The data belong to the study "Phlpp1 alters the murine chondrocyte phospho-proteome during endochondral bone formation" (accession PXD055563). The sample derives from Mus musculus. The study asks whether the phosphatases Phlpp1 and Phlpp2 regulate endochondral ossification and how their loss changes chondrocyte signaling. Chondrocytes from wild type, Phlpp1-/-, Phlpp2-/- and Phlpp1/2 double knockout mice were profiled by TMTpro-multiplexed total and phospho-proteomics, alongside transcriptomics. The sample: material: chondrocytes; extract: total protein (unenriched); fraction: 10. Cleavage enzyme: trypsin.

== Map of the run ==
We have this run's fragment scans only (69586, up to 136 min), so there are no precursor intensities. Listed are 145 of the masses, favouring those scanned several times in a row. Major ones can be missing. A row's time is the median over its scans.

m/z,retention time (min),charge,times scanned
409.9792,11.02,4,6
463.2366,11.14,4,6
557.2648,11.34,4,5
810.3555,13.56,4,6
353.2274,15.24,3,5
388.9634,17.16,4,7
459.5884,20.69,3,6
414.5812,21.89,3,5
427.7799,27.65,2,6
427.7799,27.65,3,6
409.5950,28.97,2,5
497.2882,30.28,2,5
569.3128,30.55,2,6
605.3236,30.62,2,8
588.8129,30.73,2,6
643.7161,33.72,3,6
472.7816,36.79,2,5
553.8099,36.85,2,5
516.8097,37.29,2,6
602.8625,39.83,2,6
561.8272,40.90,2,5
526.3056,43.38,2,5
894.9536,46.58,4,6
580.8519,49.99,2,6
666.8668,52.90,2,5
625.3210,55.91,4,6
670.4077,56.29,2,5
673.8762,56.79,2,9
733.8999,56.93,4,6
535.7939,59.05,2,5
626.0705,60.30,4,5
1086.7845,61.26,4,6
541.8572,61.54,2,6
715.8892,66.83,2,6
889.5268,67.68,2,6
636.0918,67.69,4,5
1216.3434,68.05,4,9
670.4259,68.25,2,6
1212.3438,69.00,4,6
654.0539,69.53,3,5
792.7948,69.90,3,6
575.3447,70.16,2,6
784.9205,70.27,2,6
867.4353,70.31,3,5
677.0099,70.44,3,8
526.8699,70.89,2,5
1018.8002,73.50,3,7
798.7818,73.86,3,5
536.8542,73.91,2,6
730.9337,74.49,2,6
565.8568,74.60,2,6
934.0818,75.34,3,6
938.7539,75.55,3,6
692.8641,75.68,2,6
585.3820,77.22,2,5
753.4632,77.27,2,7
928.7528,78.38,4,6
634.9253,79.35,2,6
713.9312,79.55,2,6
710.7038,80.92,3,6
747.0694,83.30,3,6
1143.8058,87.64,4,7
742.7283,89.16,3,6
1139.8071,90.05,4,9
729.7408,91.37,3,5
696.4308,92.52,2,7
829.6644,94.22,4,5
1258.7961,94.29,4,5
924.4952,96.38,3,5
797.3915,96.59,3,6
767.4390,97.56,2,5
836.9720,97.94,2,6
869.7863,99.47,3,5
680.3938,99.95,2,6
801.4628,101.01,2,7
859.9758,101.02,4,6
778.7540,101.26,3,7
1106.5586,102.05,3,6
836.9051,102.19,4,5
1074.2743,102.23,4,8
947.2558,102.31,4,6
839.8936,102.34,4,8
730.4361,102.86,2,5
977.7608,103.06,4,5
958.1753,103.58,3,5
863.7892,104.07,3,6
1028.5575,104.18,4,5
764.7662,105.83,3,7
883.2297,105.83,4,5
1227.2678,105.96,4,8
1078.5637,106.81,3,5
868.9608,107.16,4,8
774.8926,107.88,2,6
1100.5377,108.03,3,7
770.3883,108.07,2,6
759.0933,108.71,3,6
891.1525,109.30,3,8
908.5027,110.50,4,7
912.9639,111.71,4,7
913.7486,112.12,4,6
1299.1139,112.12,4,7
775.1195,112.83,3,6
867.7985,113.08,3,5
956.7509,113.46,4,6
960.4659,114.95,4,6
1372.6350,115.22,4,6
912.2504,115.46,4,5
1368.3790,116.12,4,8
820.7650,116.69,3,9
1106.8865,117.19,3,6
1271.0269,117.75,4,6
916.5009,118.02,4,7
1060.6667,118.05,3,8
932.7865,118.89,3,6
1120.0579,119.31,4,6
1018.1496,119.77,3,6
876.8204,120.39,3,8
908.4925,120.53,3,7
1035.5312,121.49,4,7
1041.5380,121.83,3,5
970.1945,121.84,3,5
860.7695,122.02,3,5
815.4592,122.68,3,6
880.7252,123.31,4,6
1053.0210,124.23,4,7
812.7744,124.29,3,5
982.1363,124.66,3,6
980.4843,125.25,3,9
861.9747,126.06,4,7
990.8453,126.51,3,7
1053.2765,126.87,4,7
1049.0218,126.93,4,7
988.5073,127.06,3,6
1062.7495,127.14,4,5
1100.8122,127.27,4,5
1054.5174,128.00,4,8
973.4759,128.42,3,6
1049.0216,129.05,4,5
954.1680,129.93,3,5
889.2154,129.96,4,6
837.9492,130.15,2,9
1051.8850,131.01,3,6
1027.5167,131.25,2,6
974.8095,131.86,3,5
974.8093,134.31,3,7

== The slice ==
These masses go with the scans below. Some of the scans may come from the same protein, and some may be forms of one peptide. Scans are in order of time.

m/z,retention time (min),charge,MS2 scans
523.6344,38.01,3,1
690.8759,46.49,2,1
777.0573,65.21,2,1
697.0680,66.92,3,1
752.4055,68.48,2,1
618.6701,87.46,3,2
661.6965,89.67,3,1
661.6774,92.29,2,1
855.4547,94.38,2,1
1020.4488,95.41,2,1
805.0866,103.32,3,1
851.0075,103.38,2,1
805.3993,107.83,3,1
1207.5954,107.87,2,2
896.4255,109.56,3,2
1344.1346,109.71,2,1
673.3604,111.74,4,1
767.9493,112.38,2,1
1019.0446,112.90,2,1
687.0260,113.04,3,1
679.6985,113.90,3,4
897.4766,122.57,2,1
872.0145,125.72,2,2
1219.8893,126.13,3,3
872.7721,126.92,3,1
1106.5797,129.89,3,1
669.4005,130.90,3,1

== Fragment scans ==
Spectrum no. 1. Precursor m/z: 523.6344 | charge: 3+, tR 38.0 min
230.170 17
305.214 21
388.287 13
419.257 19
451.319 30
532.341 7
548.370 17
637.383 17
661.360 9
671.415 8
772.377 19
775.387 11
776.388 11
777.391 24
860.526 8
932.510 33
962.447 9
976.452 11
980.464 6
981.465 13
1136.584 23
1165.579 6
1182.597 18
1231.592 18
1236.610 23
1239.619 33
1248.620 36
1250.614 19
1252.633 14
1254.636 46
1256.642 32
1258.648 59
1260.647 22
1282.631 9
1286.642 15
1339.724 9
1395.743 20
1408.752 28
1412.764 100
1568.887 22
Rank 1: (tmtpro)-NLREDGEK(tmtpro)
Confidence: 0.90
Peak annotations:
230.170 17 none
305.214 21 tag ion
388.287 13 none
419.257 19 b1
451.319 30 y1
532.341 7 b2
548.370 17 none
637.383 17 y3
661.360 9 none
671.415 8 b3-NH3
772.377 19 none
775.387 11 none
776.388 11 none
777.391 24 none
860.526 8 none
932.510 33 b5
962.447 9 none
976.452 11 none
980.464 6 none
981.465 13 none
1136.584 23 none
1165.579 6 none
1182.597 18 none
1231.592 18 none
1236.610 23 none
1239.619 33 none
1248.620 36 none
1250.614 19 none
1252.633 14 none
1254.636 46 none
1256.642 32 none
1258.648 59 none
1260.647 22 none
1282.631 9 none
1286.642 15 none
1339.724 9 none
1395.743 20 none
1408.752 28 none
1412.764 100 none
1568.887 22 prec

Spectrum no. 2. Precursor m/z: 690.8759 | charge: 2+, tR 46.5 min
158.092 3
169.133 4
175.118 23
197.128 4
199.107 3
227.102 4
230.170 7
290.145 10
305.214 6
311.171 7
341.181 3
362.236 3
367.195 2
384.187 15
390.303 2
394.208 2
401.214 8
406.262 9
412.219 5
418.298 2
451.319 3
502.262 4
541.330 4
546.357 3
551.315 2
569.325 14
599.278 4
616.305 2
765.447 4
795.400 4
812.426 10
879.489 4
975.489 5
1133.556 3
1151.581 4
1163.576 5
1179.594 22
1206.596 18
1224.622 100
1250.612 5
Rank 1: (tmtpro)-TYPVNTPER
Confidence: 0.99
Peak annotations:
158.092 3 y1-NH3
169.133 4 none
175.118 23 y1
197.128 4 none
199.107 3 none
227.102 4 none
230.170 7 none
290.145 10 none
305.214 6 tag ion
311.171 7 int. PVN
341.181 3 none
362.236 3 none
367.195 2 none
384.187 15 y3-NH3
390.303 2 none
394.208 2 none
401.214 8 y3
406.262 9 b1
412.219 5 int. PVNT
418.298 2 none
451.319 3 none
502.262 4 y4
541.330 4 a2
546.357 3 none
551.315 2 b2-H2O
569.325 14 b2
599.278 4 y5-NH3
616.305 2 y5
765.447 4 b4
795.400 4 y7-NH3
812.426 10 y7
879.489 4 b5
975.489 5 y8
1133.556 3 none
1151.581 4 none
1163.576 5 none
1179.594 22 none
1206.596 18 none
1224.622 100 none
1250.612 5 none

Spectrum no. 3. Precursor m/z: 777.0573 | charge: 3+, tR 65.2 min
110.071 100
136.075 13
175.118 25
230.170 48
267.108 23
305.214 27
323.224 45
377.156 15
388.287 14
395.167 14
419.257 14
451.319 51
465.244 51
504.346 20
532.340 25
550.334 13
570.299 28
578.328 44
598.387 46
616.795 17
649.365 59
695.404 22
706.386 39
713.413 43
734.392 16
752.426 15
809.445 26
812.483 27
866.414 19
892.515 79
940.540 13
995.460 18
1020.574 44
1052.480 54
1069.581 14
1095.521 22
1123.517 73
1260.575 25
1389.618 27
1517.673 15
Rank 1: (tmtpro)-C(cam)LAGC(cam)EGAHEQVDFK(tmtpro)
Confidence: 0.99
Peak annotations:
110.071 100 imm. H
136.075 13 none
175.118 25 none
230.170 48 none
267.108 23 int. HE
305.214 27 tag ion
323.224 45 none
377.156 15 int. HEQ-H2O
388.287 14 none
395.167 14 int. HEQ
419.257 14 none
451.319 51 y1
465.244 51 b1
504.346 20 none
532.340 25 none
550.334 13 a2
570.299 28 none
578.328 44 b2
598.387 46 y2
616.795 17 none
649.365 59 b3
695.404 22 y3-H2O
706.386 39 b4
713.413 43 y3
734.392 16 none
752.426 15 none
809.445 26 none
812.483 27 y4
866.414 19 b5
892.515 79 none
940.540 13 y5
995.460 18 b6
1020.574 44 none
1052.480 54 b7
1069.581 14 y6
1095.521 22 a8
1123.517 73 b8
1260.575 25 b9
1389.618 27 b10
1517.673 15 b11

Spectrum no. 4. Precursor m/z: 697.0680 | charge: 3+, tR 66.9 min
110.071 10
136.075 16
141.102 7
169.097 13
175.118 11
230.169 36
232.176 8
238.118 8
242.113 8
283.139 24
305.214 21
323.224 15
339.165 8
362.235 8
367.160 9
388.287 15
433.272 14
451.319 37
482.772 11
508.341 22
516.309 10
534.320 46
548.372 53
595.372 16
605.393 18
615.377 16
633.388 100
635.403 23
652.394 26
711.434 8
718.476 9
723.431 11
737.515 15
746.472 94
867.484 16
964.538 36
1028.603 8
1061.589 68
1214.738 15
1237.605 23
Rank 1: (tmtpro)-GATVLPANPPGSAGSGK(tmtpro)
Confidence: 0.99
Peak annotations:
110.071 10 none
136.075 16 none
141.102 7 int. PA-CO
169.097 13 int. PA
175.118 11 none
230.169 36 none
232.176 8 none
238.118 8 none
242.113 8 int. PGS
283.139 24 int. PAN
305.214 21 tag ion
323.224 15 none
339.165 8 int. PPGS
362.235 8 b1
367.160 9 none
388.287 15 none
433.272 14 b2
451.319 37 y1
482.772 11 y8++
508.341 22 y2
516.309 10 b3-H2O
534.320 46 b3
548.372 53 none
595.372 16 y3
605.393 18 a4
615.377 16 b4-H2O
633.388 100 b4
635.403 23 none
652.394 26 y4
711.434 8 none
718.476 9 a5
723.431 11 y5
737.515 15 none
746.472 94 b5
867.484 16 y7
964.538 36 y8
1028.603 8 b8
1061.589 68 y9
1214.738 15 none
1237.605 23 none

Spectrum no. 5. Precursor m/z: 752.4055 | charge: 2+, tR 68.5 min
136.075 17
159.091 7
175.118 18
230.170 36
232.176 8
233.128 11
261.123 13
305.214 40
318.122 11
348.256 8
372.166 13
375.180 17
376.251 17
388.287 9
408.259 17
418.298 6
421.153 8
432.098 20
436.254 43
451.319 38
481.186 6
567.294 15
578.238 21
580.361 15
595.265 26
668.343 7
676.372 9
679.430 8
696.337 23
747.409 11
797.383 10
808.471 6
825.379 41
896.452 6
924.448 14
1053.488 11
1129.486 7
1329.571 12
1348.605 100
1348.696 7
Rank 1: (tmtpro)-MMEEVEK(tmtpro)
Confidence: 0.99
Peak annotations:
136.075 17 none
159.091 7 none
175.118 18 none
230.170 36 none
232.176 8 none
233.128 11 none
261.123 13 none
305.214 40 tag ion
318.122 11 none
348.256 8 none
372.166 13 none
375.180 17 none
376.251 17 none
388.287 9 none
408.259 17 a1
418.298 6 none
421.153 8 none
432.098 20 none
436.254 43 b1
451.319 38 y1
481.186 6 none
567.294 15 b2
578.238 21 none
580.361 15 y2
595.265 26 none
668.343 7 a3
676.372 9 none
679.430 8 y3
696.337 23 b3
747.409 11 none
797.383 10 a4
808.471 6 y4
825.379 41 b4
896.452 6 a5
924.448 14 b5
1053.488 11 b6
1129.486 7 none
1329.571 12 none
1348.605 100 none
1348.696 7 none
Another precursor seems to contribute: (tmtpro)-AWNAYPYC(cam)R (2+), giving 175.118 = y1 | 595.265 = y4 | 676.372 = b3 | 747.409 = b4 | 1129.486 = y8

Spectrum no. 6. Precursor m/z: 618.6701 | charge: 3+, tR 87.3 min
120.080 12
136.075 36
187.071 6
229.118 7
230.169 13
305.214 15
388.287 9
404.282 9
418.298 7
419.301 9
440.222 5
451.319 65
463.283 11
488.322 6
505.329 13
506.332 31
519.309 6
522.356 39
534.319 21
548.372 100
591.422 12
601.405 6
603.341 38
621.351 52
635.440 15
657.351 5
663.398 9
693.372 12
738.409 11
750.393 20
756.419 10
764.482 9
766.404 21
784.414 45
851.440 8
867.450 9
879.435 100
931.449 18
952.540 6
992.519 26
Rank 1: (tmtpro)-SAASYM(ox)LFDPK(tmtpro)
Confidence: 0.99
Peak annotations:
120.080 12 imm. F
136.075 36 imm. Y
187.071 6 none
229.118 7 none
230.169 13 none
305.214 15 tag ion
388.287 9 none
404.282 9 none
418.298 7 none
419.301 9 none
440.222 5 none
451.319 65 y1
463.283 11 b2
488.322 6 none
505.329 13 none
506.332 31 none
519.309 6 none
522.356 39 none
534.319 21 b3
548.372 100 y2
591.422 12 none
601.405 6 none
603.341 38 b4-H2O
621.351 52 b4
635.440 15 none
657.351 5 none
663.398 9 y3
693.372 12 none
738.409 11 none
750.393 20 none
756.419 10 a5
764.482 9 none
766.404 21 b5-H2O
784.414 45 b5
851.440 8 none
867.450 9 b6-CH4SO
879.435 100 none
931.449 18 b6
952.540 6 none
992.519 26 none
Another precursor seems to contribute: (tmtpro)-VDSSGEIVELAK(tmtpro) (3+), giving 519.309 = b2 | 522.356 = y2 | 635.440 = y3 | 693.372 = b4 | 750.393 = b5 | 764.482 = y4 | 879.435 = b6 | 992.519 = b7

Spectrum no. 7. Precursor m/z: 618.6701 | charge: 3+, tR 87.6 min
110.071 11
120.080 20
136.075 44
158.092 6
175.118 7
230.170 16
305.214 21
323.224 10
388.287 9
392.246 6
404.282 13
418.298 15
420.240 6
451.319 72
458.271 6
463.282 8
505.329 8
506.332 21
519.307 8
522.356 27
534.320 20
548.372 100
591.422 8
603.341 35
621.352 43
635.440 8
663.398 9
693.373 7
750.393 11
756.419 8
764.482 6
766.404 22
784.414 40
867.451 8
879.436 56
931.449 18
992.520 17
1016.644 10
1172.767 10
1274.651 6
The same precursor as scan 6 and at about the same time. Shared peaks include scan 6's b2, b3, b4, b5, b6, y1, y2 and y3.
Rank 1: (tmtpro)-SAASYM(ox)LFDPK(tmtpro)
Confidence: 0.99
Peak annotations:
110.071 11 none
120.080 20 imm. F
136.075 44 imm. Y
158.092 6 none
175.118 7 none
230.170 16 none
305.214 21 tag ion
323.224 10 none
388.287 9 none
392.246 6 b1
404.282 13 none
418.298 15 none
420.240 6 none
451.319 72 y1
458.271 6 none
463.282 8 b2
505.329 8 none
506.332 21 none
519.307 8 none
522.356 27 none
534.320 20 b3
548.372 100 y2
591.422 8 none
603.341 35 b4-H2O
621.352 43 b4
635.440 8 none
663.398 9 y3
693.373 7 none
750.393 11 none
756.419 8 a5
764.482 6 none
766.404 22 b5-H2O
784.414 40 b5
867.451 8 b6-CH4SO
879.436 56 none
931.449 18 b6
992.520 17 none
1016.644 10 none
1172.767 10 none
1274.651 6 none
Another precursor seems to contribute: (tmtpro)-VDSSGEIVELAK(tmtpro) (3+), giving 519.307 = b2 | 522.356 = y2 | 635.440 = y3 | 693.373 = b4 | 750.393 = b5 | 764.482 = y4 | 879.436 = b6 | 992.520 = b7

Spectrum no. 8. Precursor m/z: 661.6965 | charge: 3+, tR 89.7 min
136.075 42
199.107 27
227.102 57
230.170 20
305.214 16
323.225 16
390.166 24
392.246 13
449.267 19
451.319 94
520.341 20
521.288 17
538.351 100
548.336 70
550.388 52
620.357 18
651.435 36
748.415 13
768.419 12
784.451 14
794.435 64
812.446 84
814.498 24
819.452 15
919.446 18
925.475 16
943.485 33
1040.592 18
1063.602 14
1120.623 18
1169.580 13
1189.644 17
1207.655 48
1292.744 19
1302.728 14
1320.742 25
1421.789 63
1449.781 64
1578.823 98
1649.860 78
Rank 1: (tmtpro)-SGVYTMPEYLSK(tmtpro)
Confidence: 0.99
Peak annotations:
136.075 42 imm. Y
199.107 27 int. PE-CO
227.102 57 int. PE
230.170 20 none
305.214 16 tag ion
323.225 16 none
390.166 24 int. PEY
392.246 13 b1
449.267 19 b2
451.319 94 y1
520.341 20 a3
521.288 17 none
538.351 100 y2
548.336 70 b3
550.388 52 none
620.357 18 none
651.435 36 y3
748.415 13 none
768.419 12 none
784.451 14 a5
794.435 64 b5-H2O
812.446 84 b5
814.498 24 y4
819.452 15 none
919.446 18 none
925.475 16 b6-H2O
943.485 33 b6
1040.592 18 y6
1063.602 14 none
1120.623 18 none
1169.580 13 b8
1189.644 17 none
1207.655 48 none
1292.744 19 none
1302.728 14 none
1320.742 25 none
1421.789 63 none
1449.781 64 none
1578.823 98 none
1649.860 78 none

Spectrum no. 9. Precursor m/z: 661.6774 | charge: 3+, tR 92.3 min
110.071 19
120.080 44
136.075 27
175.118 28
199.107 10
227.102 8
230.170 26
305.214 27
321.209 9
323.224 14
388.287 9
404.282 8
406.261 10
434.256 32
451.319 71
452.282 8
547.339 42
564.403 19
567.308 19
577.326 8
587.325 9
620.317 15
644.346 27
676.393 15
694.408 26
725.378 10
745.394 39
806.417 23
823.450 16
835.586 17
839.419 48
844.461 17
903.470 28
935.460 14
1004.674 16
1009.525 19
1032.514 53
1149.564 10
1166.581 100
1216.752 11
Rank 1: (tmtpro)-EIFEQPESVVNTMR
Confidence: 0.99
Peak annotations:
110.071 19 none
120.080 44 imm. F
136.075 27 none
175.118 28 y1
199.107 10 none
227.102 8 none
230.170 26 none
305.214 27 tag ion
321.209 9 none
323.224 14 none
388.287 9 none
404.282 8 none
406.261 10 a1
434.256 32 b1
451.319 71 none
452.282 8 none
547.339 42 b2
564.403 19 none
567.308 19 none
577.326 8 none
587.325 9 none
620.317 15 y5
644.346 27 none
676.393 15 b3-H2O
694.408 26 b3
725.378 10 none
745.394 39 none
806.417 23 y7
823.450 16 b4
835.586 17 none
839.419 48 none
844.461 17 none
903.470 28 none
935.460 14 y8
1004.674 16 none
1009.525 19 none
1032.514 53 y9
1149.564 10 none
1166.581 100 none
1216.752 11 none

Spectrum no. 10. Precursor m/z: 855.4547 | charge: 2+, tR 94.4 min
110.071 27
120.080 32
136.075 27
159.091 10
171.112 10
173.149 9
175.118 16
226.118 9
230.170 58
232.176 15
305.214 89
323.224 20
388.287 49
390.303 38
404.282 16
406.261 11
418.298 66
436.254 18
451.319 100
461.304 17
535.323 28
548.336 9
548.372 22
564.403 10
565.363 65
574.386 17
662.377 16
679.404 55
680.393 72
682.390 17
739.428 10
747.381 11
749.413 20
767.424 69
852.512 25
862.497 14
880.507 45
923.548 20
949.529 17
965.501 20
Rank 1: (tmtpro)-LFDSIC(triox)NNK(tmtpro)
Confidence: 0.90
Peak annotations:
110.071 27 none
120.080 32 imm. F
136.075 27 none
159.091 10 none
171.112 10 none
173.149 9 none
175.118 16 none
226.118 9 none
230.170 58 none
232.176 15 none
305.214 89 tag ion
323.224 20 none
388.287 49 none
390.303 38 a1
404.282 16 none
406.261 11 none
418.298 66 b1
436.254 18 none
451.319 100 y1
461.304 17 none
535.323 28 none
548.336 9 y2-NH3
548.372 22 none
564.403 10 none
565.363 65 b2
574.386 17 none
662.377 16 b3-H2O
679.404 55 y3
680.393 72 b3
682.390 17 none
739.428 10 a4
747.381 11 none
749.413 20 b4-H2O
767.424 69 b4
852.512 25 a5
862.497 14 b5-H2O
880.507 45 b5
923.548 20 none
949.529 17 none
965.501 20 none

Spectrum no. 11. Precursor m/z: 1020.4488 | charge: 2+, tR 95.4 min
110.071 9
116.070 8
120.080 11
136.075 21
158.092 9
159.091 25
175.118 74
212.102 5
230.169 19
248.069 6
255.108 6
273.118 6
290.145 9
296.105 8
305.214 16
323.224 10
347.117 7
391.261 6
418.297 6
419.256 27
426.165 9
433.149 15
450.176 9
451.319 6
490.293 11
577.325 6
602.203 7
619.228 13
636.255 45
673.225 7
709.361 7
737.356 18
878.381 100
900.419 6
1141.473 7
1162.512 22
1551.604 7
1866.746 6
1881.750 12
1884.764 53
Rank 1: (tmtpro)-NASC(cam)YFDIEWC(cam)DR
Confidence: 0.99
Peak annotations:
110.071 9 none
116.070 8 none
120.080 11 imm. F
136.075 21 imm. Y
158.092 9 y1-NH3
159.091 25 imm. W
175.118 74 y1
212.102 5 none
230.169 19 none
248.069 6 int. SC(cam)
255.108 6 none
273.118 6 y2-NH3
290.145 9 y2
296.105 8 none
305.214 16 tag ion
323.224 10 none
347.117 7 int. WC(cam)
391.261 6 a1
418.297 6 none
419.256 27 b1
426.165 9 int. YFD
433.149 15 y3-NH3
450.176 9 y3
451.319 6 none
490.293 11 b2
577.325 6 b3
602.203 7 none
619.228 13 y4-NH3
636.255 45 y4
673.225 7 none
709.361 7 a4
737.356 18 b4
878.381 100 y6
900.419 6 b5
1141.473 7 none
1162.512 22 b7
1551.604 7 none
1866.746 6 none
1881.750 12 none
1884.764 53 none

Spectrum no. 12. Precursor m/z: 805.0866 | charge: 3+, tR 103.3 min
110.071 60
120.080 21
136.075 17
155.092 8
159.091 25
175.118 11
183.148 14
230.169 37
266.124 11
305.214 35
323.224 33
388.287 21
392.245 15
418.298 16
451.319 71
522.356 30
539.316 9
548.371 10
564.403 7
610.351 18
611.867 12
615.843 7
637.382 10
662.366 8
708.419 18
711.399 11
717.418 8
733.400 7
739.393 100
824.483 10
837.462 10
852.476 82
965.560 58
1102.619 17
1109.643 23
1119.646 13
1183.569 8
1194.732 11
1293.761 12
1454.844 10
Rank 1: (tmtpro)-SFAELLHQC(cam)WEADAK(tmtpro)
Confidence: 0.99
Peak annotations:
110.071 60 imm. H
120.080 21 imm. F
136.075 17 none
155.092 8 none
159.091 25 imm. W
175.118 11 none
183.148 14 none
230.169 37 none
266.124 11 int. HQ
305.214 35 tag ion
323.224 33 none
388.287 21 none
392.245 15 b1
418.298 16 none
451.319 71 y1
522.356 30 y2
539.316 9 b2
548.371 10 none
564.403 7 none
610.351 18 b3
611.867 12 none
615.843 7 b8++
637.382 10 y3
662.366 8 none
708.419 18 y4
711.399 11 a4
717.418 8 none
733.400 7 none
739.393 100 b4
824.483 10 a5
837.462 10 y5
852.476 82 b5
965.560 58 b6
1102.619 17 b7
1109.643 23 none
1119.646 13 none
1183.569 8 y7
1194.732 11 none
1293.761 12 none
1454.844 10 none

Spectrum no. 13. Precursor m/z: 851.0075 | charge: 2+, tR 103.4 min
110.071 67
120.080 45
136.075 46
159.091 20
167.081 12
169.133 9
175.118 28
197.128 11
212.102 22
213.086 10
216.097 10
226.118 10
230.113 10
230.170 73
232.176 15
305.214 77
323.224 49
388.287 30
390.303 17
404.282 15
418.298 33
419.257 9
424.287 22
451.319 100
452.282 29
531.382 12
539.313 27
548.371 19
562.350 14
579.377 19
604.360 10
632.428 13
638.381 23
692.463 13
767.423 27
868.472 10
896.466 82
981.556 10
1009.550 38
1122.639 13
Rank 1: (tmtpro)-FSVEEIIQK(tmtpro)
Confidence: 0.99
Peak annotations:
110.071 67 none
120.080 45 imm. F
136.075 46 none
159.091 20 none
167.081 12 none
169.133 9 none
175.118 28 none
197.128 11 none
212.102 22 none
213.086 10 none
216.097 10 none
226.118 10 none
230.113 10 none
230.170 73 none
232.176 15 none
305.214 77 tag ion
323.224 49 none
388.287 30 none
390.303 17 none
404.282 15 none
418.298 33 none
419.257 9 none
424.287 22 a1
451.319 100 y1
452.282 29 b1
531.382 12 none
539.313 27 b2
548.371 19 none
562.350 14 y2-NH3
579.377 19 y2
604.360 10 none
632.428 13 none
638.381 23 b3
692.463 13 y3
767.423 27 b4
868.472 10 a5
896.466 82 b5
981.556 10 a6
1009.550 38 b6
1122.639 13 b7

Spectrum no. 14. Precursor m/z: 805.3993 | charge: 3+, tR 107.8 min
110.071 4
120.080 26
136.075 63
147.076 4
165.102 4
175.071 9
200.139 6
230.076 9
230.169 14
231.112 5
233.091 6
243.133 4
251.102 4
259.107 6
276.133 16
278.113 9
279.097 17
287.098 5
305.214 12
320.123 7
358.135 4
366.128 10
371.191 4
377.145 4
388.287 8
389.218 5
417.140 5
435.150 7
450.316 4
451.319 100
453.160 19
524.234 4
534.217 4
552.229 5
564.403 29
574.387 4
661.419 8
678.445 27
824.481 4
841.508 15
Rank 1: SSYDVFQLEFNDGAYNIK(tmtpro)
Confidence: 0.90
Peak annotations:
110.071 4 none
120.080 26 imm. F
136.075 63 imm. Y
147.076 4 a2
165.102 4 none
175.071 9 b2
200.139 6 none
230.076 9 int. ND
230.169 14 none
231.112 5 none
233.091 6 int. SY-H2O
243.133 4 int. LE
251.102 4 int. SY
259.107 6 none
276.133 16 int. FQ
278.113 9 int. YN
279.097 17 int. YD
287.098 5 int. NDG
305.214 12 tag ion
320.123 7 b3-H2O
358.135 4 int. NDGA
366.128 10 int. SYD
371.191 4 int. QLE
377.145 4 int. FND
388.287 8 none
389.218 5 int. FQL
417.140 5 none
435.150 7 b4-H2O
450.316 4 none
451.319 100 y1
453.160 19 b4
524.234 4 a5
534.217 4 b5-H2O
552.229 5 b5
564.403 29 y2
574.387 4 none
661.419 8 y3-NH3
678.445 27 y3
824.481 4 y4-NH3
841.508 15 y4

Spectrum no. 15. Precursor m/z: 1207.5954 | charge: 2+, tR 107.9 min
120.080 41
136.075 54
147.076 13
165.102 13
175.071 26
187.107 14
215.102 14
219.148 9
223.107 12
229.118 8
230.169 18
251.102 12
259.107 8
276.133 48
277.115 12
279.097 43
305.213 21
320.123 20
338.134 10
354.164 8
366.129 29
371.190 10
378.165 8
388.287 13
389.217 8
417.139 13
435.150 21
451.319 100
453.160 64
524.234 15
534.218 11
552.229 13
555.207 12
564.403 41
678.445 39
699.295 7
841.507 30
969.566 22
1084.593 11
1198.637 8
The same neutral mass as scan 14, in a different charge state and at about the same time. Recurring here: scan 14's b2, b4, b5, y1, y2, y3 and y4.
Rank 1: SSYDVFQLEFNDGAYNIK(tmtpro)
Confidence: 0.99
Peak annotations:
120.080 41 imm. F
136.075 54 imm. Y
147.076 13 a2
165.102 13 none
175.071 26 b2
187.107 14 int. DV-CO
215.102 14 int. DV
219.148 9 none
223.107 12 int. SY-CO
229.118 8 none
230.169 18 none
251.102 12 int. SY
259.107 8 none
276.133 48 int. FQ
277.115 12 none
279.097 43 int. YD
305.213 21 tag ion
320.123 20 b3-H2O
338.134 10 b3
354.164 8 none
366.129 29 int. SYD
371.190 10 int. QLE
378.165 8 int. YDV
388.287 13 none
389.217 8 int. FQL
417.139 13 none
435.150 21 b4-H2O
451.319 100 y1
453.160 64 b4
524.234 15 a5
534.218 11 b5-H2O
552.229 13 b5
555.207 12 none
564.403 41 y2
678.445 39 y3
699.295 7 b6
841.507 30 y4
969.566 22 y6
1084.593 11 y7
1198.637 8 y8

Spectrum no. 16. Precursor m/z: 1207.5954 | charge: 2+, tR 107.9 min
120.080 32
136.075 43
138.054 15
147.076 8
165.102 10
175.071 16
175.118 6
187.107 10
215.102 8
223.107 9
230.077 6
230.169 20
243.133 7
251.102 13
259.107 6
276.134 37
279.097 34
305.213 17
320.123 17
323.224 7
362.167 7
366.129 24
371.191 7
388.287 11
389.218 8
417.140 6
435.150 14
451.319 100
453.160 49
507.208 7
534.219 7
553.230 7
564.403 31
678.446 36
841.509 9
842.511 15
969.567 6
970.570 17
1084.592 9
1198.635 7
The same precursor as scan 15 and at about the same time. Recurring here: scan 15's b4, y1, y2, y3, y4, y6, y7 and y8.
Rank 1: SSYDVFQLEFNDGAYNIK(tmtpro)
Confidence: 0.99
Peak annotations:
120.080 32 imm. F
136.075 43 imm. Y
138.054 15 none
147.076 8 a2
165.102 10 none
175.071 16 b2
175.118 6 none
187.107 10 int. DV-CO
215.102 8 int. DV
223.107 9 int. SY-CO
230.077 6 int. ND
230.169 20 none
243.133 7 int. LE
251.102 13 int. SY
259.107 6 none
276.134 37 int. FQ
279.097 34 int. YD
305.213 17 tag ion
320.123 17 b3-H2O
323.224 7 none
362.167 7 none
366.129 24 int. SYD
371.191 7 int. QLE
388.287 11 none
389.218 8 int. FQL
417.140 6 none
435.150 14 b4-H2O
451.319 100 y1
453.160 49 b4
507.208 7 none
534.219 7 b5-H2O
553.230 7 none
564.403 31 y2
678.446 36 y3
841.509 9 y4
842.511 15 none
969.567 6 y6
970.570 17 none
1084.592 9 y7
1198.635 7 y8

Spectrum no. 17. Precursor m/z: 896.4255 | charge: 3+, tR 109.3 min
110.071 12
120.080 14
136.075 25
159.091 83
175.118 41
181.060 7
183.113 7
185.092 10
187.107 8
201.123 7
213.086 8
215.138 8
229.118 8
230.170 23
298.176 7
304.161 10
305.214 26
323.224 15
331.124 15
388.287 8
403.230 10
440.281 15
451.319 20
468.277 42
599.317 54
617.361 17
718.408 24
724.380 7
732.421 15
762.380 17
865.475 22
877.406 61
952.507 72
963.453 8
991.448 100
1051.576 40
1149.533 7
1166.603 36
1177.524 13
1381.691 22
Rank 1: (tmtpro)-YMYDNWESQDVSFTTLVER
Confidence: 0.99
Peak annotations:
110.071 12 none
120.080 14 imm. F
136.075 25 imm. Y
159.091 83 imm. W
175.118 41 y1
181.060 7 none
183.113 7 none
185.092 10 none
187.107 8 int. VS
201.123 7 int. VE-CO
213.086 8 none
215.138 8 int. TL
229.118 8 int. VE
230.170 23 none
298.176 7 none
304.161 10 y2
305.214 26 tag ion
323.224 15 none
331.124 15 int. SQD
388.287 8 none
403.230 10 y3
440.281 15 a1
451.319 20 none
468.277 42 b1
599.317 54 b2
617.361 17 y5
718.408 24 y6
724.380 7 none
732.421 15 none
762.380 17 b3
865.475 22 y7
877.406 61 b4
952.507 72 y8
963.453 8 y16++
991.448 100 b5
1051.576 40 y9
1149.533 7 a6
1166.603 36 y10
1177.524 13 b6
1381.691 22 y12

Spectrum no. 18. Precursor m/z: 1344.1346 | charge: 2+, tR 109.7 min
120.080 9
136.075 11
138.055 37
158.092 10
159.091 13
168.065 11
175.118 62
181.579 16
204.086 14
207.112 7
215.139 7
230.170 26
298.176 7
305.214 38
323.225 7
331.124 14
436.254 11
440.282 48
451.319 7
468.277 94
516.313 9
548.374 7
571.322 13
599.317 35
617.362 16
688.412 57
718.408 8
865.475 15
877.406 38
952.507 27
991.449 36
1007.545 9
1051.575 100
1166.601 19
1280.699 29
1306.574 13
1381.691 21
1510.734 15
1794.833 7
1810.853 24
Same neutral mass as scan 17, at another charge and at about the same time. Recurring here: that scan's y1, y5, y6, y7, y8, y9, y10 and y12.
Rank 1: (tmtpro)-YMYDNWESQDVSFTTLVER
Confidence: 0.99
Peak annotations:
120.080 9 imm. F
136.075 11 imm. Y
138.055 37 none
158.092 10 y1-NH3
159.091 13 imm. W
168.065 11 none
175.118 62 y1
181.579 16 none
204.086 14 none
207.112 7 none
215.139 7 int. TL
230.170 26 none
298.176 7 none
305.214 38 tag ion
323.225 7 none
331.124 14 int. SQD
436.254 11 none
440.282 48 a1
451.319 7 none
468.277 94 b1
516.313 9 y4
548.374 7 none
571.322 13 a2
599.317 35 b2
617.362 16 y5
688.412 57 none
718.408 8 y6
865.475 15 y7
877.406 38 b4
952.507 27 y8
991.449 36 b5
1007.545 9 none
1051.575 100 y9
1166.601 19 y10
1280.699 29 none
1306.574 13 b7
1381.691 21 y12
1510.734 15 y13
1794.833 7 none
1810.853 24 y15

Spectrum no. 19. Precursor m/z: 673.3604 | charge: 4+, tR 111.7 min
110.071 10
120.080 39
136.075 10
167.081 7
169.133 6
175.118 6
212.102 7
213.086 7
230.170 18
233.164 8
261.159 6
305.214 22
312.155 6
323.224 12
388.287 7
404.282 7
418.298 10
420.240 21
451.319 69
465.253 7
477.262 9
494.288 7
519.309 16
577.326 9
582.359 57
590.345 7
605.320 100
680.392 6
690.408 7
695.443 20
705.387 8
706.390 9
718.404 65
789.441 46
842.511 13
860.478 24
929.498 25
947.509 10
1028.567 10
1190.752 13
Rank 1: (tmtpro)-N(deam)GQLAASVETAGDSELFLMK(tmtpro)
Confidence: 0.99
Peak annotations:
110.071 10 none
120.080 39 imm. F
136.075 10 none
167.081 7 none
169.133 6 none
175.118 6 none
212.102 7 none
213.086 7 none
230.170 18 none
233.164 8 int. LF-CO
261.159 6 int. LF
305.214 22 tag ion
312.155 6 none
323.224 12 none
388.287 7 none
404.282 7 none
418.298 10 none
420.240 21 b1
451.319 69 y1
465.253 7 none
477.262 9 b2
494.288 7 none
519.309 16 none
577.326 9 a3
582.359 57 y2
590.345 7 none
605.320 100 b3
680.392 6 none
690.408 7 a4
695.443 20 y3
705.387 8 none
706.390 9 none
718.404 65 b4
789.441 46 b5
842.511 13 y4
860.478 24 b6
929.498 25 b7-H2O
947.509 10 b7
1028.567 10 b8-H2O
1190.752 13 none

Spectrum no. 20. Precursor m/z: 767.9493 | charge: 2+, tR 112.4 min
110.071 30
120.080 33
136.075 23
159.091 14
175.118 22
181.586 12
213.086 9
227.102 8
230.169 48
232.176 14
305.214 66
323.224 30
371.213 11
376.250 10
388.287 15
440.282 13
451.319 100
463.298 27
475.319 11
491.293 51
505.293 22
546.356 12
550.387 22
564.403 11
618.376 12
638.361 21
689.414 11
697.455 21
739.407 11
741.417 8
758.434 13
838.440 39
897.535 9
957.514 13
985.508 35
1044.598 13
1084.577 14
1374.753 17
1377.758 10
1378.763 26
Rank 1: (tmtpro)-WFEAFVK(tmtpro)
Confidence: 0.99
Peak annotations:
110.071 30 none
120.080 33 imm. F
136.075 23 none
159.091 14 imm. W
175.118 22 none
181.586 12 none
213.086 9 none
227.102 8 none
230.169 48 none
232.176 14 none
305.214 66 tag ion
323.224 30 none
371.213 11 none
376.250 10 none
388.287 15 none
440.282 13 none
451.319 100 y1
463.298 27 a1
475.319 11 none
491.293 51 b1
505.293 22 none
546.356 12 none
550.387 22 y2
564.403 11 none
618.376 12 none
638.361 21 b2
689.414 11 none
697.455 21 y3
739.407 11 a3
741.417 8 none
758.434 13 none
838.440 39 b4
897.535 9 y5
957.514 13 a5
985.508 35 b5
1044.598 13 y6
1084.577 14 b6
1374.753 17 none
1377.758 10 none
1378.763 26 none

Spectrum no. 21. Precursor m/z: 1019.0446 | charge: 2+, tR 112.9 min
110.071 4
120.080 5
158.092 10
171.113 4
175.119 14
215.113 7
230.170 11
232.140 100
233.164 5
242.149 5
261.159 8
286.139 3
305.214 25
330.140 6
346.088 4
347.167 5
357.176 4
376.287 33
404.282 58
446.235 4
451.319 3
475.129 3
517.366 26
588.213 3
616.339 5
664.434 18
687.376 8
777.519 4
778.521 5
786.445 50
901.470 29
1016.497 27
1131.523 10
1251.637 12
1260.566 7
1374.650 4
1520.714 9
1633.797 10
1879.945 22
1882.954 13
Rank 1: (tmtpro)-VIFLEDDDVAAVVDGR
Confidence: 0.99
Peak annotations:
110.071 4 none
120.080 5 imm. F
158.092 10 y1-NH3
171.113 4 int. VA
175.119 14 y1
215.113 7 y2-NH3
230.170 11 none
232.140 100 y2
233.164 5 int. IF-CO
242.149 5 int. VAA
261.159 8 int. IF
286.139 3 int. DVA
305.214 25 tag ion
330.140 6 y3-NH3
346.088 4 int. DDD
347.167 5 y3
357.176 4 int. DVAA
376.287 33 a1
404.282 58 b1
446.235 4 y4
451.319 3 none
475.129 3 int. EDDD
517.366 26 b2
588.213 3 none
616.339 5 y6
664.434 18 b3
687.376 8 y7
777.519 4 b4
778.521 5 none
786.445 50 y8
901.470 29 y9
1016.497 27 y10
1131.523 10 y11
1251.637 12 b8
1260.566 7 y12
1374.650 4 none
1520.714 9 y14
1633.797 10 y15
1879.945 22 none
1882.954 13 none

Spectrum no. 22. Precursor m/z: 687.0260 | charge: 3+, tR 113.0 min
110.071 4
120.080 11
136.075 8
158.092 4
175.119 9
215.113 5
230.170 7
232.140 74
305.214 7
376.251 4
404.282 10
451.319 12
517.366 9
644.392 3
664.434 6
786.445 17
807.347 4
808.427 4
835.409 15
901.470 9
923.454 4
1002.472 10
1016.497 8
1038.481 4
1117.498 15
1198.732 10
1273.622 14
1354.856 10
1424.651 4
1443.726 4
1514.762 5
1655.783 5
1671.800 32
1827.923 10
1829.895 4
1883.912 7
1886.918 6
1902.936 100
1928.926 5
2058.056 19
Compared with scan 21, this peptide measures about 21.98 Da heavier. Recurring here: scan 21's b1, b2, b3, y1, y2, y8, y9 and y10. Moved by the same mass: scan 21's b8 to 1273.622, y15 to 1655.783.
Rank 1: (tmtpro)-VIFLEDDDVAAVVDGR and a sodium ion in place of a proton (+21.982 Da), position not fixed by the fragments
Confidence: 0.90
Peak annotations:
110.071 4 none
120.080 11 imm. F
136.075 8 none
158.092 4 y1-NH3
175.119 9 y1
215.113 5 y2-NH3
230.170 7 none
232.140 74 y2
305.214 7 tag ion
376.251 4 none
404.282 10 b1
451.319 12 none
517.366 9 b2
644.392 3 none
664.434 6 b3
786.445 17 y8
807.347 4 none
808.427 4 none
835.409 15 none
901.470 9 y9
923.454 4 none
1002.472 10 none
1016.497 8 y10
1038.481 4 none
1117.498 15 none
1198.732 10 none
1273.622 14 b8
1354.856 10 none
1424.651 4 none
1443.726 4 b10
1514.762 5 b11
1655.783 5 y15
1671.800 32 none
1827.923 10 b14
1829.895 4 none
1883.912 7 none
1886.918 6 none
1902.936 100 none
1928.926 5 none
2058.056 19 none

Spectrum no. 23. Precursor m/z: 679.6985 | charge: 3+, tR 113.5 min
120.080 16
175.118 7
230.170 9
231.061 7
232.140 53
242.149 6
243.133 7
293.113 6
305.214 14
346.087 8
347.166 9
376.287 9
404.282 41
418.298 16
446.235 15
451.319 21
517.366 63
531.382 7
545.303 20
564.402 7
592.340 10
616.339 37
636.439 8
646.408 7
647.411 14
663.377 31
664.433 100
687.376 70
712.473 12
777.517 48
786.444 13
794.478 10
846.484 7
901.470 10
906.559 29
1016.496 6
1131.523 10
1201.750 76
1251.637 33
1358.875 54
Same neutral mass as scan 21, in a different charge state. Recurring here: scan 21's y3, y4, y6, y7, y8, y9, y10 and y11.
Rank 1: (tmtpro)-VIFLEDDDVAAVVDGR
Confidence: 0.99
Peak annotations:
120.080 16 imm. F
175.118 7 y1
230.170 9 none
231.061 7 int. DD
232.140 53 y2
242.149 6 int. VAA
243.133 7 int. LE
293.113 6 none
305.214 14 tag ion
346.087 8 int. DDD
347.166 9 y3
376.287 9 a1
404.282 41 b1
418.298 16 none
446.235 15 y4
451.319 21 none
517.366 63 b2
531.382 7 none
545.303 20 y5
564.402 7 none
592.340 10 none
616.339 37 y6
636.439 8 a3
646.408 7 none
647.411 14 none
663.377 31 none
664.433 100 b3
687.376 70 y7
712.473 12 none
777.517 48 b4
786.444 13 y8
794.478 10 none
846.484 7 none
901.470 10 y9
906.559 29 b5
1016.496 6 y10
1131.523 10 y11
1201.750 76 none
1251.637 33 b8
1358.875 54 none

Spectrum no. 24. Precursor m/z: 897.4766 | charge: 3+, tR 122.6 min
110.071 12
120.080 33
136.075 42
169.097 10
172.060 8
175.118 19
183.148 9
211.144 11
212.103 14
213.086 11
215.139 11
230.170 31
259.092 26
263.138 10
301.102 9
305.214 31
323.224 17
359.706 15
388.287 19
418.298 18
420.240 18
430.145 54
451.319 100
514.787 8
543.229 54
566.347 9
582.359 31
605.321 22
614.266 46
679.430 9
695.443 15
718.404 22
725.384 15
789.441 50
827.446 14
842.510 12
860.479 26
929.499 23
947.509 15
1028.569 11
Same neutral mass as scan 19, at another charge, but 11 min later. Recurring here: that scan's b4, b5, b6, b7, y1, y2, y3 and y4.
Rank 1: (tmtpro)-N(deam)GQLAASVETAGDSELFLMK(tmtpro)
Confidence: 0.99
Peak annotations:
110.071 12 none
120.080 33 imm. F
136.075 42 none
169.097 10 none
172.060 8 none
175.118 19 none
183.148 9 none
211.144 11 none
212.103 14 none
213.086 11 none
215.139 11 none
230.170 31 none
259.092 26 none
263.138 10 none
301.102 9 none
305.214 31 tag ion
323.224 17 none
359.706 15 none
388.287 19 none
418.298 18 none
420.240 18 b1
430.145 54 none
451.319 100 y1
514.787 8 none
543.229 54 none
566.347 9 none
582.359 31 y2
605.321 22 b3
614.266 46 none
679.430 9 none
695.443 15 y3
718.404 22 b4
725.384 15 none
789.441 50 b5
827.446 14 none
842.510 12 y4
860.479 26 b6
929.499 23 b7-H2O
947.509 15 b7
1028.569 11 b8-H2O

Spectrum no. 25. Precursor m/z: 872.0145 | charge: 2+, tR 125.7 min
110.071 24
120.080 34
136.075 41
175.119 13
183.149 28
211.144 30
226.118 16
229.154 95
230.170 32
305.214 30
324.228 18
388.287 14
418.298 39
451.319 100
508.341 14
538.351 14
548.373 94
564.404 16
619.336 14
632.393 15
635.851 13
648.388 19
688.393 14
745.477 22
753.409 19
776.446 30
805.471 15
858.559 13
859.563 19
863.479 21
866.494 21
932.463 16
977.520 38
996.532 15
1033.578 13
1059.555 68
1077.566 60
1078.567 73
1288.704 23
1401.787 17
Rank 1: (tmtpro)-LTEQSNTPLLLPL
Confidence: 0.99
Peak annotations:
110.071 24 none
120.080 34 none
136.075 41 none
175.119 13 none
183.149 28 none
211.144 30 y2-H2O
226.118 16 none
229.154 95 y2
230.170 32 none
305.214 30 tag ion
324.228 18 y3-H2O
388.287 14 none
418.298 39 b1
451.319 100 none
508.341 14 none
538.351 14 none
548.373 94 none
564.404 16 none
619.336 14 none
632.393 15 none
635.851 13 none
648.388 19 b3
688.393 14 none
745.477 22 none
753.409 19 none
776.446 30 b4
805.471 15 none
858.559 13 none
859.563 19 none
863.479 21 b5
866.494 21 none
932.463 16 none
977.520 38 b6
996.532 15 none
1033.578 13 none
1059.555 68 none
1077.566 60 none
1078.567 73 b7
1288.704 23 b9
1401.787 17 b10

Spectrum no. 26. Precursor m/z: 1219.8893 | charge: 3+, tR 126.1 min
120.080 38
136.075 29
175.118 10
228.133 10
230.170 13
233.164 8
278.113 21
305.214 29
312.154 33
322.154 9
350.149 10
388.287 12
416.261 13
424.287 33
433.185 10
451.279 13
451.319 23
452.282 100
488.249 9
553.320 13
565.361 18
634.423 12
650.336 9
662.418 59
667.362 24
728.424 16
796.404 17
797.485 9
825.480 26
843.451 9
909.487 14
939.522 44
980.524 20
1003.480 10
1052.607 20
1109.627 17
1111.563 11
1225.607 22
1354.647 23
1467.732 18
Rank 1: YWTVGSDSSVTSSSDTPVDFFLEFC(cam)DYNK(tmtpro)
Confidence: 0.60
Peak annotations:
120.080 38 imm. F
136.075 29 imm. Y
175.118 10 none
228.133 10 none
230.170 13 none
233.164 8 none
278.113 21 none
305.214 29 tag ion
312.154 33 int. PVD
322.154 9 a2
350.149 10 b2
388.287 12 none
416.261 13 none
424.287 33 none
433.185 10 b3-H2O
451.279 13 none
451.319 23 y1
452.282 100 none
488.249 9 none
553.320 13 none
565.361 18 y2
634.423 12 none
650.336 9 none
662.418 59 none
667.362 24 none
728.424 16 y3
796.404 17 none
797.485 9 none
825.480 26 none
843.451 9 y4
909.487 14 none
939.522 44 none
980.524 20 none
1003.480 10 y5
1052.607 20 none
1109.627 17 none
1111.563 11 none
1225.607 22 none
1354.647 23 none
1467.732 18 none

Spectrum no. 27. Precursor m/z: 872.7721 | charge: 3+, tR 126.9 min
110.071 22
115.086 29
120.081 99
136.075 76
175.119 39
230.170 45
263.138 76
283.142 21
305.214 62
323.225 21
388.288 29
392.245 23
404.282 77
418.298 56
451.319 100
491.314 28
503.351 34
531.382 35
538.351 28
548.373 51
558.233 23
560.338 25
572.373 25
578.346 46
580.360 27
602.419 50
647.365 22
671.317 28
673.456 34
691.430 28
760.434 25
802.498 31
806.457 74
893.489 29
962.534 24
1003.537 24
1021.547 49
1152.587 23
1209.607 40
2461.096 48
Rank 1: (tmtpro)-SVSLDSQMGYLPTPGSMANLPF
Confidence: 0.90
Peak annotations:
110.071 22 none
115.086 29 none
120.081 99 imm. F
136.075 76 imm. Y
175.119 39 none
230.170 45 none
263.138 76 y2
283.142 21 none
305.214 62 tag ion
323.225 21 none
388.288 29 none
392.245 23 b1
404.282 77 none
418.298 56 none
451.319 100 none
491.314 28 b2
503.351 34 none
531.382 35 none
538.351 28 none
548.373 51 none
558.233 23 int. PGSMAN
560.338 25 b3-H2O
572.373 25 none
578.346 46 b3
580.360 27 none
602.419 50 none
647.365 22 none
671.317 28 none
673.456 34 none
691.430 28 b4
760.434 25 none
802.498 31 none
806.457 74 b5
893.489 29 b6
962.534 24 none
1003.537 24 b7-H2O
1021.547 49 b7
1152.587 23 b8
1209.607 40 b9
2461.096 48 none

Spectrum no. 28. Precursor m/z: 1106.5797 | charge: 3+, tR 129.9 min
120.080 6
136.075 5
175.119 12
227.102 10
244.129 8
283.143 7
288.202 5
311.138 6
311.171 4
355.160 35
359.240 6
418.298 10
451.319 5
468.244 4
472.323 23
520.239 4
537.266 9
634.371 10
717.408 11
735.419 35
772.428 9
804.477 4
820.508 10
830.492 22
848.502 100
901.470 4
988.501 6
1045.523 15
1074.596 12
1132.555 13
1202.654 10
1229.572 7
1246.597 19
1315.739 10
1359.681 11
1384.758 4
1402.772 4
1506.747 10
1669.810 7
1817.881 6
Rank 1: (tmtpro)-LSETLPEQLSVFYFLNSGSEANDLALR
Confidence: 0.99
Peak annotations:
120.080 6 imm. F
136.075 5 imm. Y
175.119 12 y1
227.102 10 int. PE
244.129 8 none
283.143 7 int. FY-CO
288.202 5 y2
311.138 6 int. FY
311.171 4 none
355.160 35 int. PEQ
359.240 6 y3
418.298 10 b1
451.319 5 none
468.244 4 int. LPEQ
472.323 23 y4
520.239 4 none
537.266 9 none
634.371 10 b3
717.408 11 b4-H2O
735.419 35 b4
772.428 9 y7
804.477 4 none
820.508 10 a5
830.492 22 b5-H2O
848.502 100 b5
901.470 4 y8
988.501 6 y9
1045.523 15 y10
1074.596 12 b7
1132.555 13 y11
1202.654 10 b8
1229.572 7 y12-NH3
1246.597 19 y12
1315.739 10 b9
1359.681 11 y13
1384.758 4 b10-H2O
1402.772 4 b10
1506.747 10 y14
1669.810 7 y15
1817.881 6 none

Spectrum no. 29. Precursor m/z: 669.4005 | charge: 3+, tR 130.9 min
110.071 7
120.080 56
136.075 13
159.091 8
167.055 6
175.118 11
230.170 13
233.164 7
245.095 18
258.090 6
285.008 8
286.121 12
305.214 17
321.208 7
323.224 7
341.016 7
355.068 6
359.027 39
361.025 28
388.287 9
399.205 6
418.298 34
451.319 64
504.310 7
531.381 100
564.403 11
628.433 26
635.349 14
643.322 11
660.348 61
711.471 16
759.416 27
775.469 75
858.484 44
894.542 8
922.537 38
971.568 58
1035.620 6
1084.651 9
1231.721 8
Rank 1: (tmtpro)-LLPM(ox)FIIVVPGMISR
Confidence: 0.99
Peak annotations:
110.071 7 none
120.080 56 imm. F
136.075 13 none
159.091 8 none
167.055 6 none
175.118 11 y1
230.170 13 none
233.164 7 none
245.095 18 int. PM(ox)
258.090 6 none
285.008 8 none
286.121 12 int. PGM
305.214 17 tag ion
321.208 7 none
323.224 7 none
341.016 7 none
355.068 6 none
359.027 39 none
361.025 28 none
388.287 9 none
399.205 6 int. PGMI
418.298 34 b1
451.319 64 none
504.310 7 none
531.381 100 b2
564.403 11 none
628.433 26 b3
635.349 14 none
643.322 11 y6-NH3
660.348 61 y6
711.471 16 b4-CH4SO
759.416 27 y7
775.469 75 b4
858.484 44 y8
894.542 8 a5
922.537 38 b5
971.568 58 y9
1035.620 6 b6
1084.651 9 y10
1231.721 8 y11

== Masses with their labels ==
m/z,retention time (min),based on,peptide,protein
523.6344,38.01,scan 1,(tmtpro)-NLREDGEK(tmtpro),Gnai3 (or a close relative)
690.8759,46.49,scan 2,(tmtpro)-TYPVNTPER,Dnajc2
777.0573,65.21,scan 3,(tmtpro)-C(cam)LAGC(cam)EGAHEQVDFK(tmtpro),P3h4
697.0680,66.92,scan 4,(tmtpro)-GATVLPANPPGSAGSGK(tmtpro),Osbp
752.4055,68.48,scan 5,(tmtpro)-MMEEVEK(tmtpro),Dnajc2
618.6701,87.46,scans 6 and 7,(tmtpro)-SAASYM(ox)LFDPK(tmtpro),P3h4
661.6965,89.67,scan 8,(tmtpro)-SGVYTMPEYLSK(tmtpro),Slc5a3
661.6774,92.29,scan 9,(tmtpro)-EIFEQPESVVNTMR,Gfpt1
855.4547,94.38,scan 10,(tmtpro)-LFDSIC(triox)NNK(tmtpro),Gnai3 (or a close relative)
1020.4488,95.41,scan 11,(tmtpro)-NASC(cam)YFDIEWC(cam)DR,Fscn1
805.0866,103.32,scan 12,(tmtpro)-SFAELLHQC(cam)WEADAK(tmtpro),Map3k20 (or a close relative)
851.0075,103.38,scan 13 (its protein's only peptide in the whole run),(tmtpro)-FSVEEIIQK(tmtpro),Lxn (rests on one peptide)
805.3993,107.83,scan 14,SSYDVFQLEFNDGAYNIK(tmtpro),Fscn1
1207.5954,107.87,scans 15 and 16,SSYDVFQLEFNDGAYNIK(tmtpro),Fscn1
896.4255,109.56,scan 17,(tmtpro)-YMYDNWESQDVSFTTLVER,Gfpt1
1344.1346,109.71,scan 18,(tmtpro)-YMYDNWESQDVSFTTLVER,Gfpt1
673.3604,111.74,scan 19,(tmtpro)-N(deam)GQLAASVETAGDSELFLMK(tmtpro),Fscn1
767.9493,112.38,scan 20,(tmtpro)-WFEAFVK(tmtpro),Dnajc2
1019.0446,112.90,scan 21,(tmtpro)-VIFLEDDDVAAVVDGR,Gfpt1
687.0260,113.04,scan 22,"(tmtpro)-VIFLEDDDVAAVVDGR, carrying a sodium ion in place of a proton (+21.982 Da) at an undetermined site",Gfpt1
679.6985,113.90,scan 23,(tmtpro)-VIFLEDDDVAAVVDGR,Gfpt1
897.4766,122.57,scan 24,(tmtpro)-N(deam)GQLAASVETAGDSELFLMK(tmtpro),Fscn1
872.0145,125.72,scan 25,(tmtpro)-LTEQSNTPLLLPL,Map3k20
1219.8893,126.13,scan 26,YWTVGSDSSVTSSSDTPVDFFLEFC(cam)DYNK(tmtpro) (uncertain),"Fscn1, if the peptide is right"
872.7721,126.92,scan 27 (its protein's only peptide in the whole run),(tmtpro)-SVSLDSQMGYLPTPGSMANLPF,Bcl9l (rests on one peptide)
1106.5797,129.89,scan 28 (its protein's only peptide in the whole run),(tmtpro)-LSETLPEQLSVFYFLNSGSEANDLALR,Phykpl (rests on one peptide)
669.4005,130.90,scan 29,(tmtpro)-LLPM(ox)FIIVVPGMISR,Slc5a3

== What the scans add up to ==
- Scans 1 and 10: 2 peptides of Guanine nucleotide-binding protein G(i) subunit alpha-3 (Gnai3, Q9DC51). These scans cover residues 22-29 and 249-257 of its 354 residues. Each could also come from a close relative.
- Scans 2, 5 and 20: 3 peptides of DnaJ homolog subfamily C member 2 (Dnajc2, P54103). These scans cover residues 34-40, 376-382 and 568-576 of its 621 residues.
- Scans 3, 6 and 7: 2 peptides of Endoplasmic reticulum protein SC65 (P3h4, Q8K2B0). These scans cover residues 247-261 and 321-331 of its 443 residues.
- Scans 8 and 29: 2 peptides of Sodium/myo-inositol cotransporter (Slc5a3, Q9JKZ2). These scans cover residues 104-115 and 307-321 of its 718 residues.
- Scans 9, 17, 18, 21, 22 and 23: 3 peptides of Glutamine--fructose-6-phosphate aminotransferase [isomerizing] 1 (Gfpt1, P47856). These scans cover residues 158-176, 289-304 and 344-357 of its 697 residues.
- Scans 11, 14, 15, 16, 19 and 24: 3 peptides of Fascin (Fscn1, Q61553). These scans cover residues 331-343, 360-379 and 409-426 of its 493 residues. Scan 26 may belong here too.
- Scans 12 and 25: 2 peptides of Isoform ZAKbeta of Mitogen-activated protein kinase kinase kinase 20 (Map3k20, Q9ESL4-2). These scans cover residues 234-248 and 322-334 of its 454 residues. 1 of the peptides could also come from a close relative.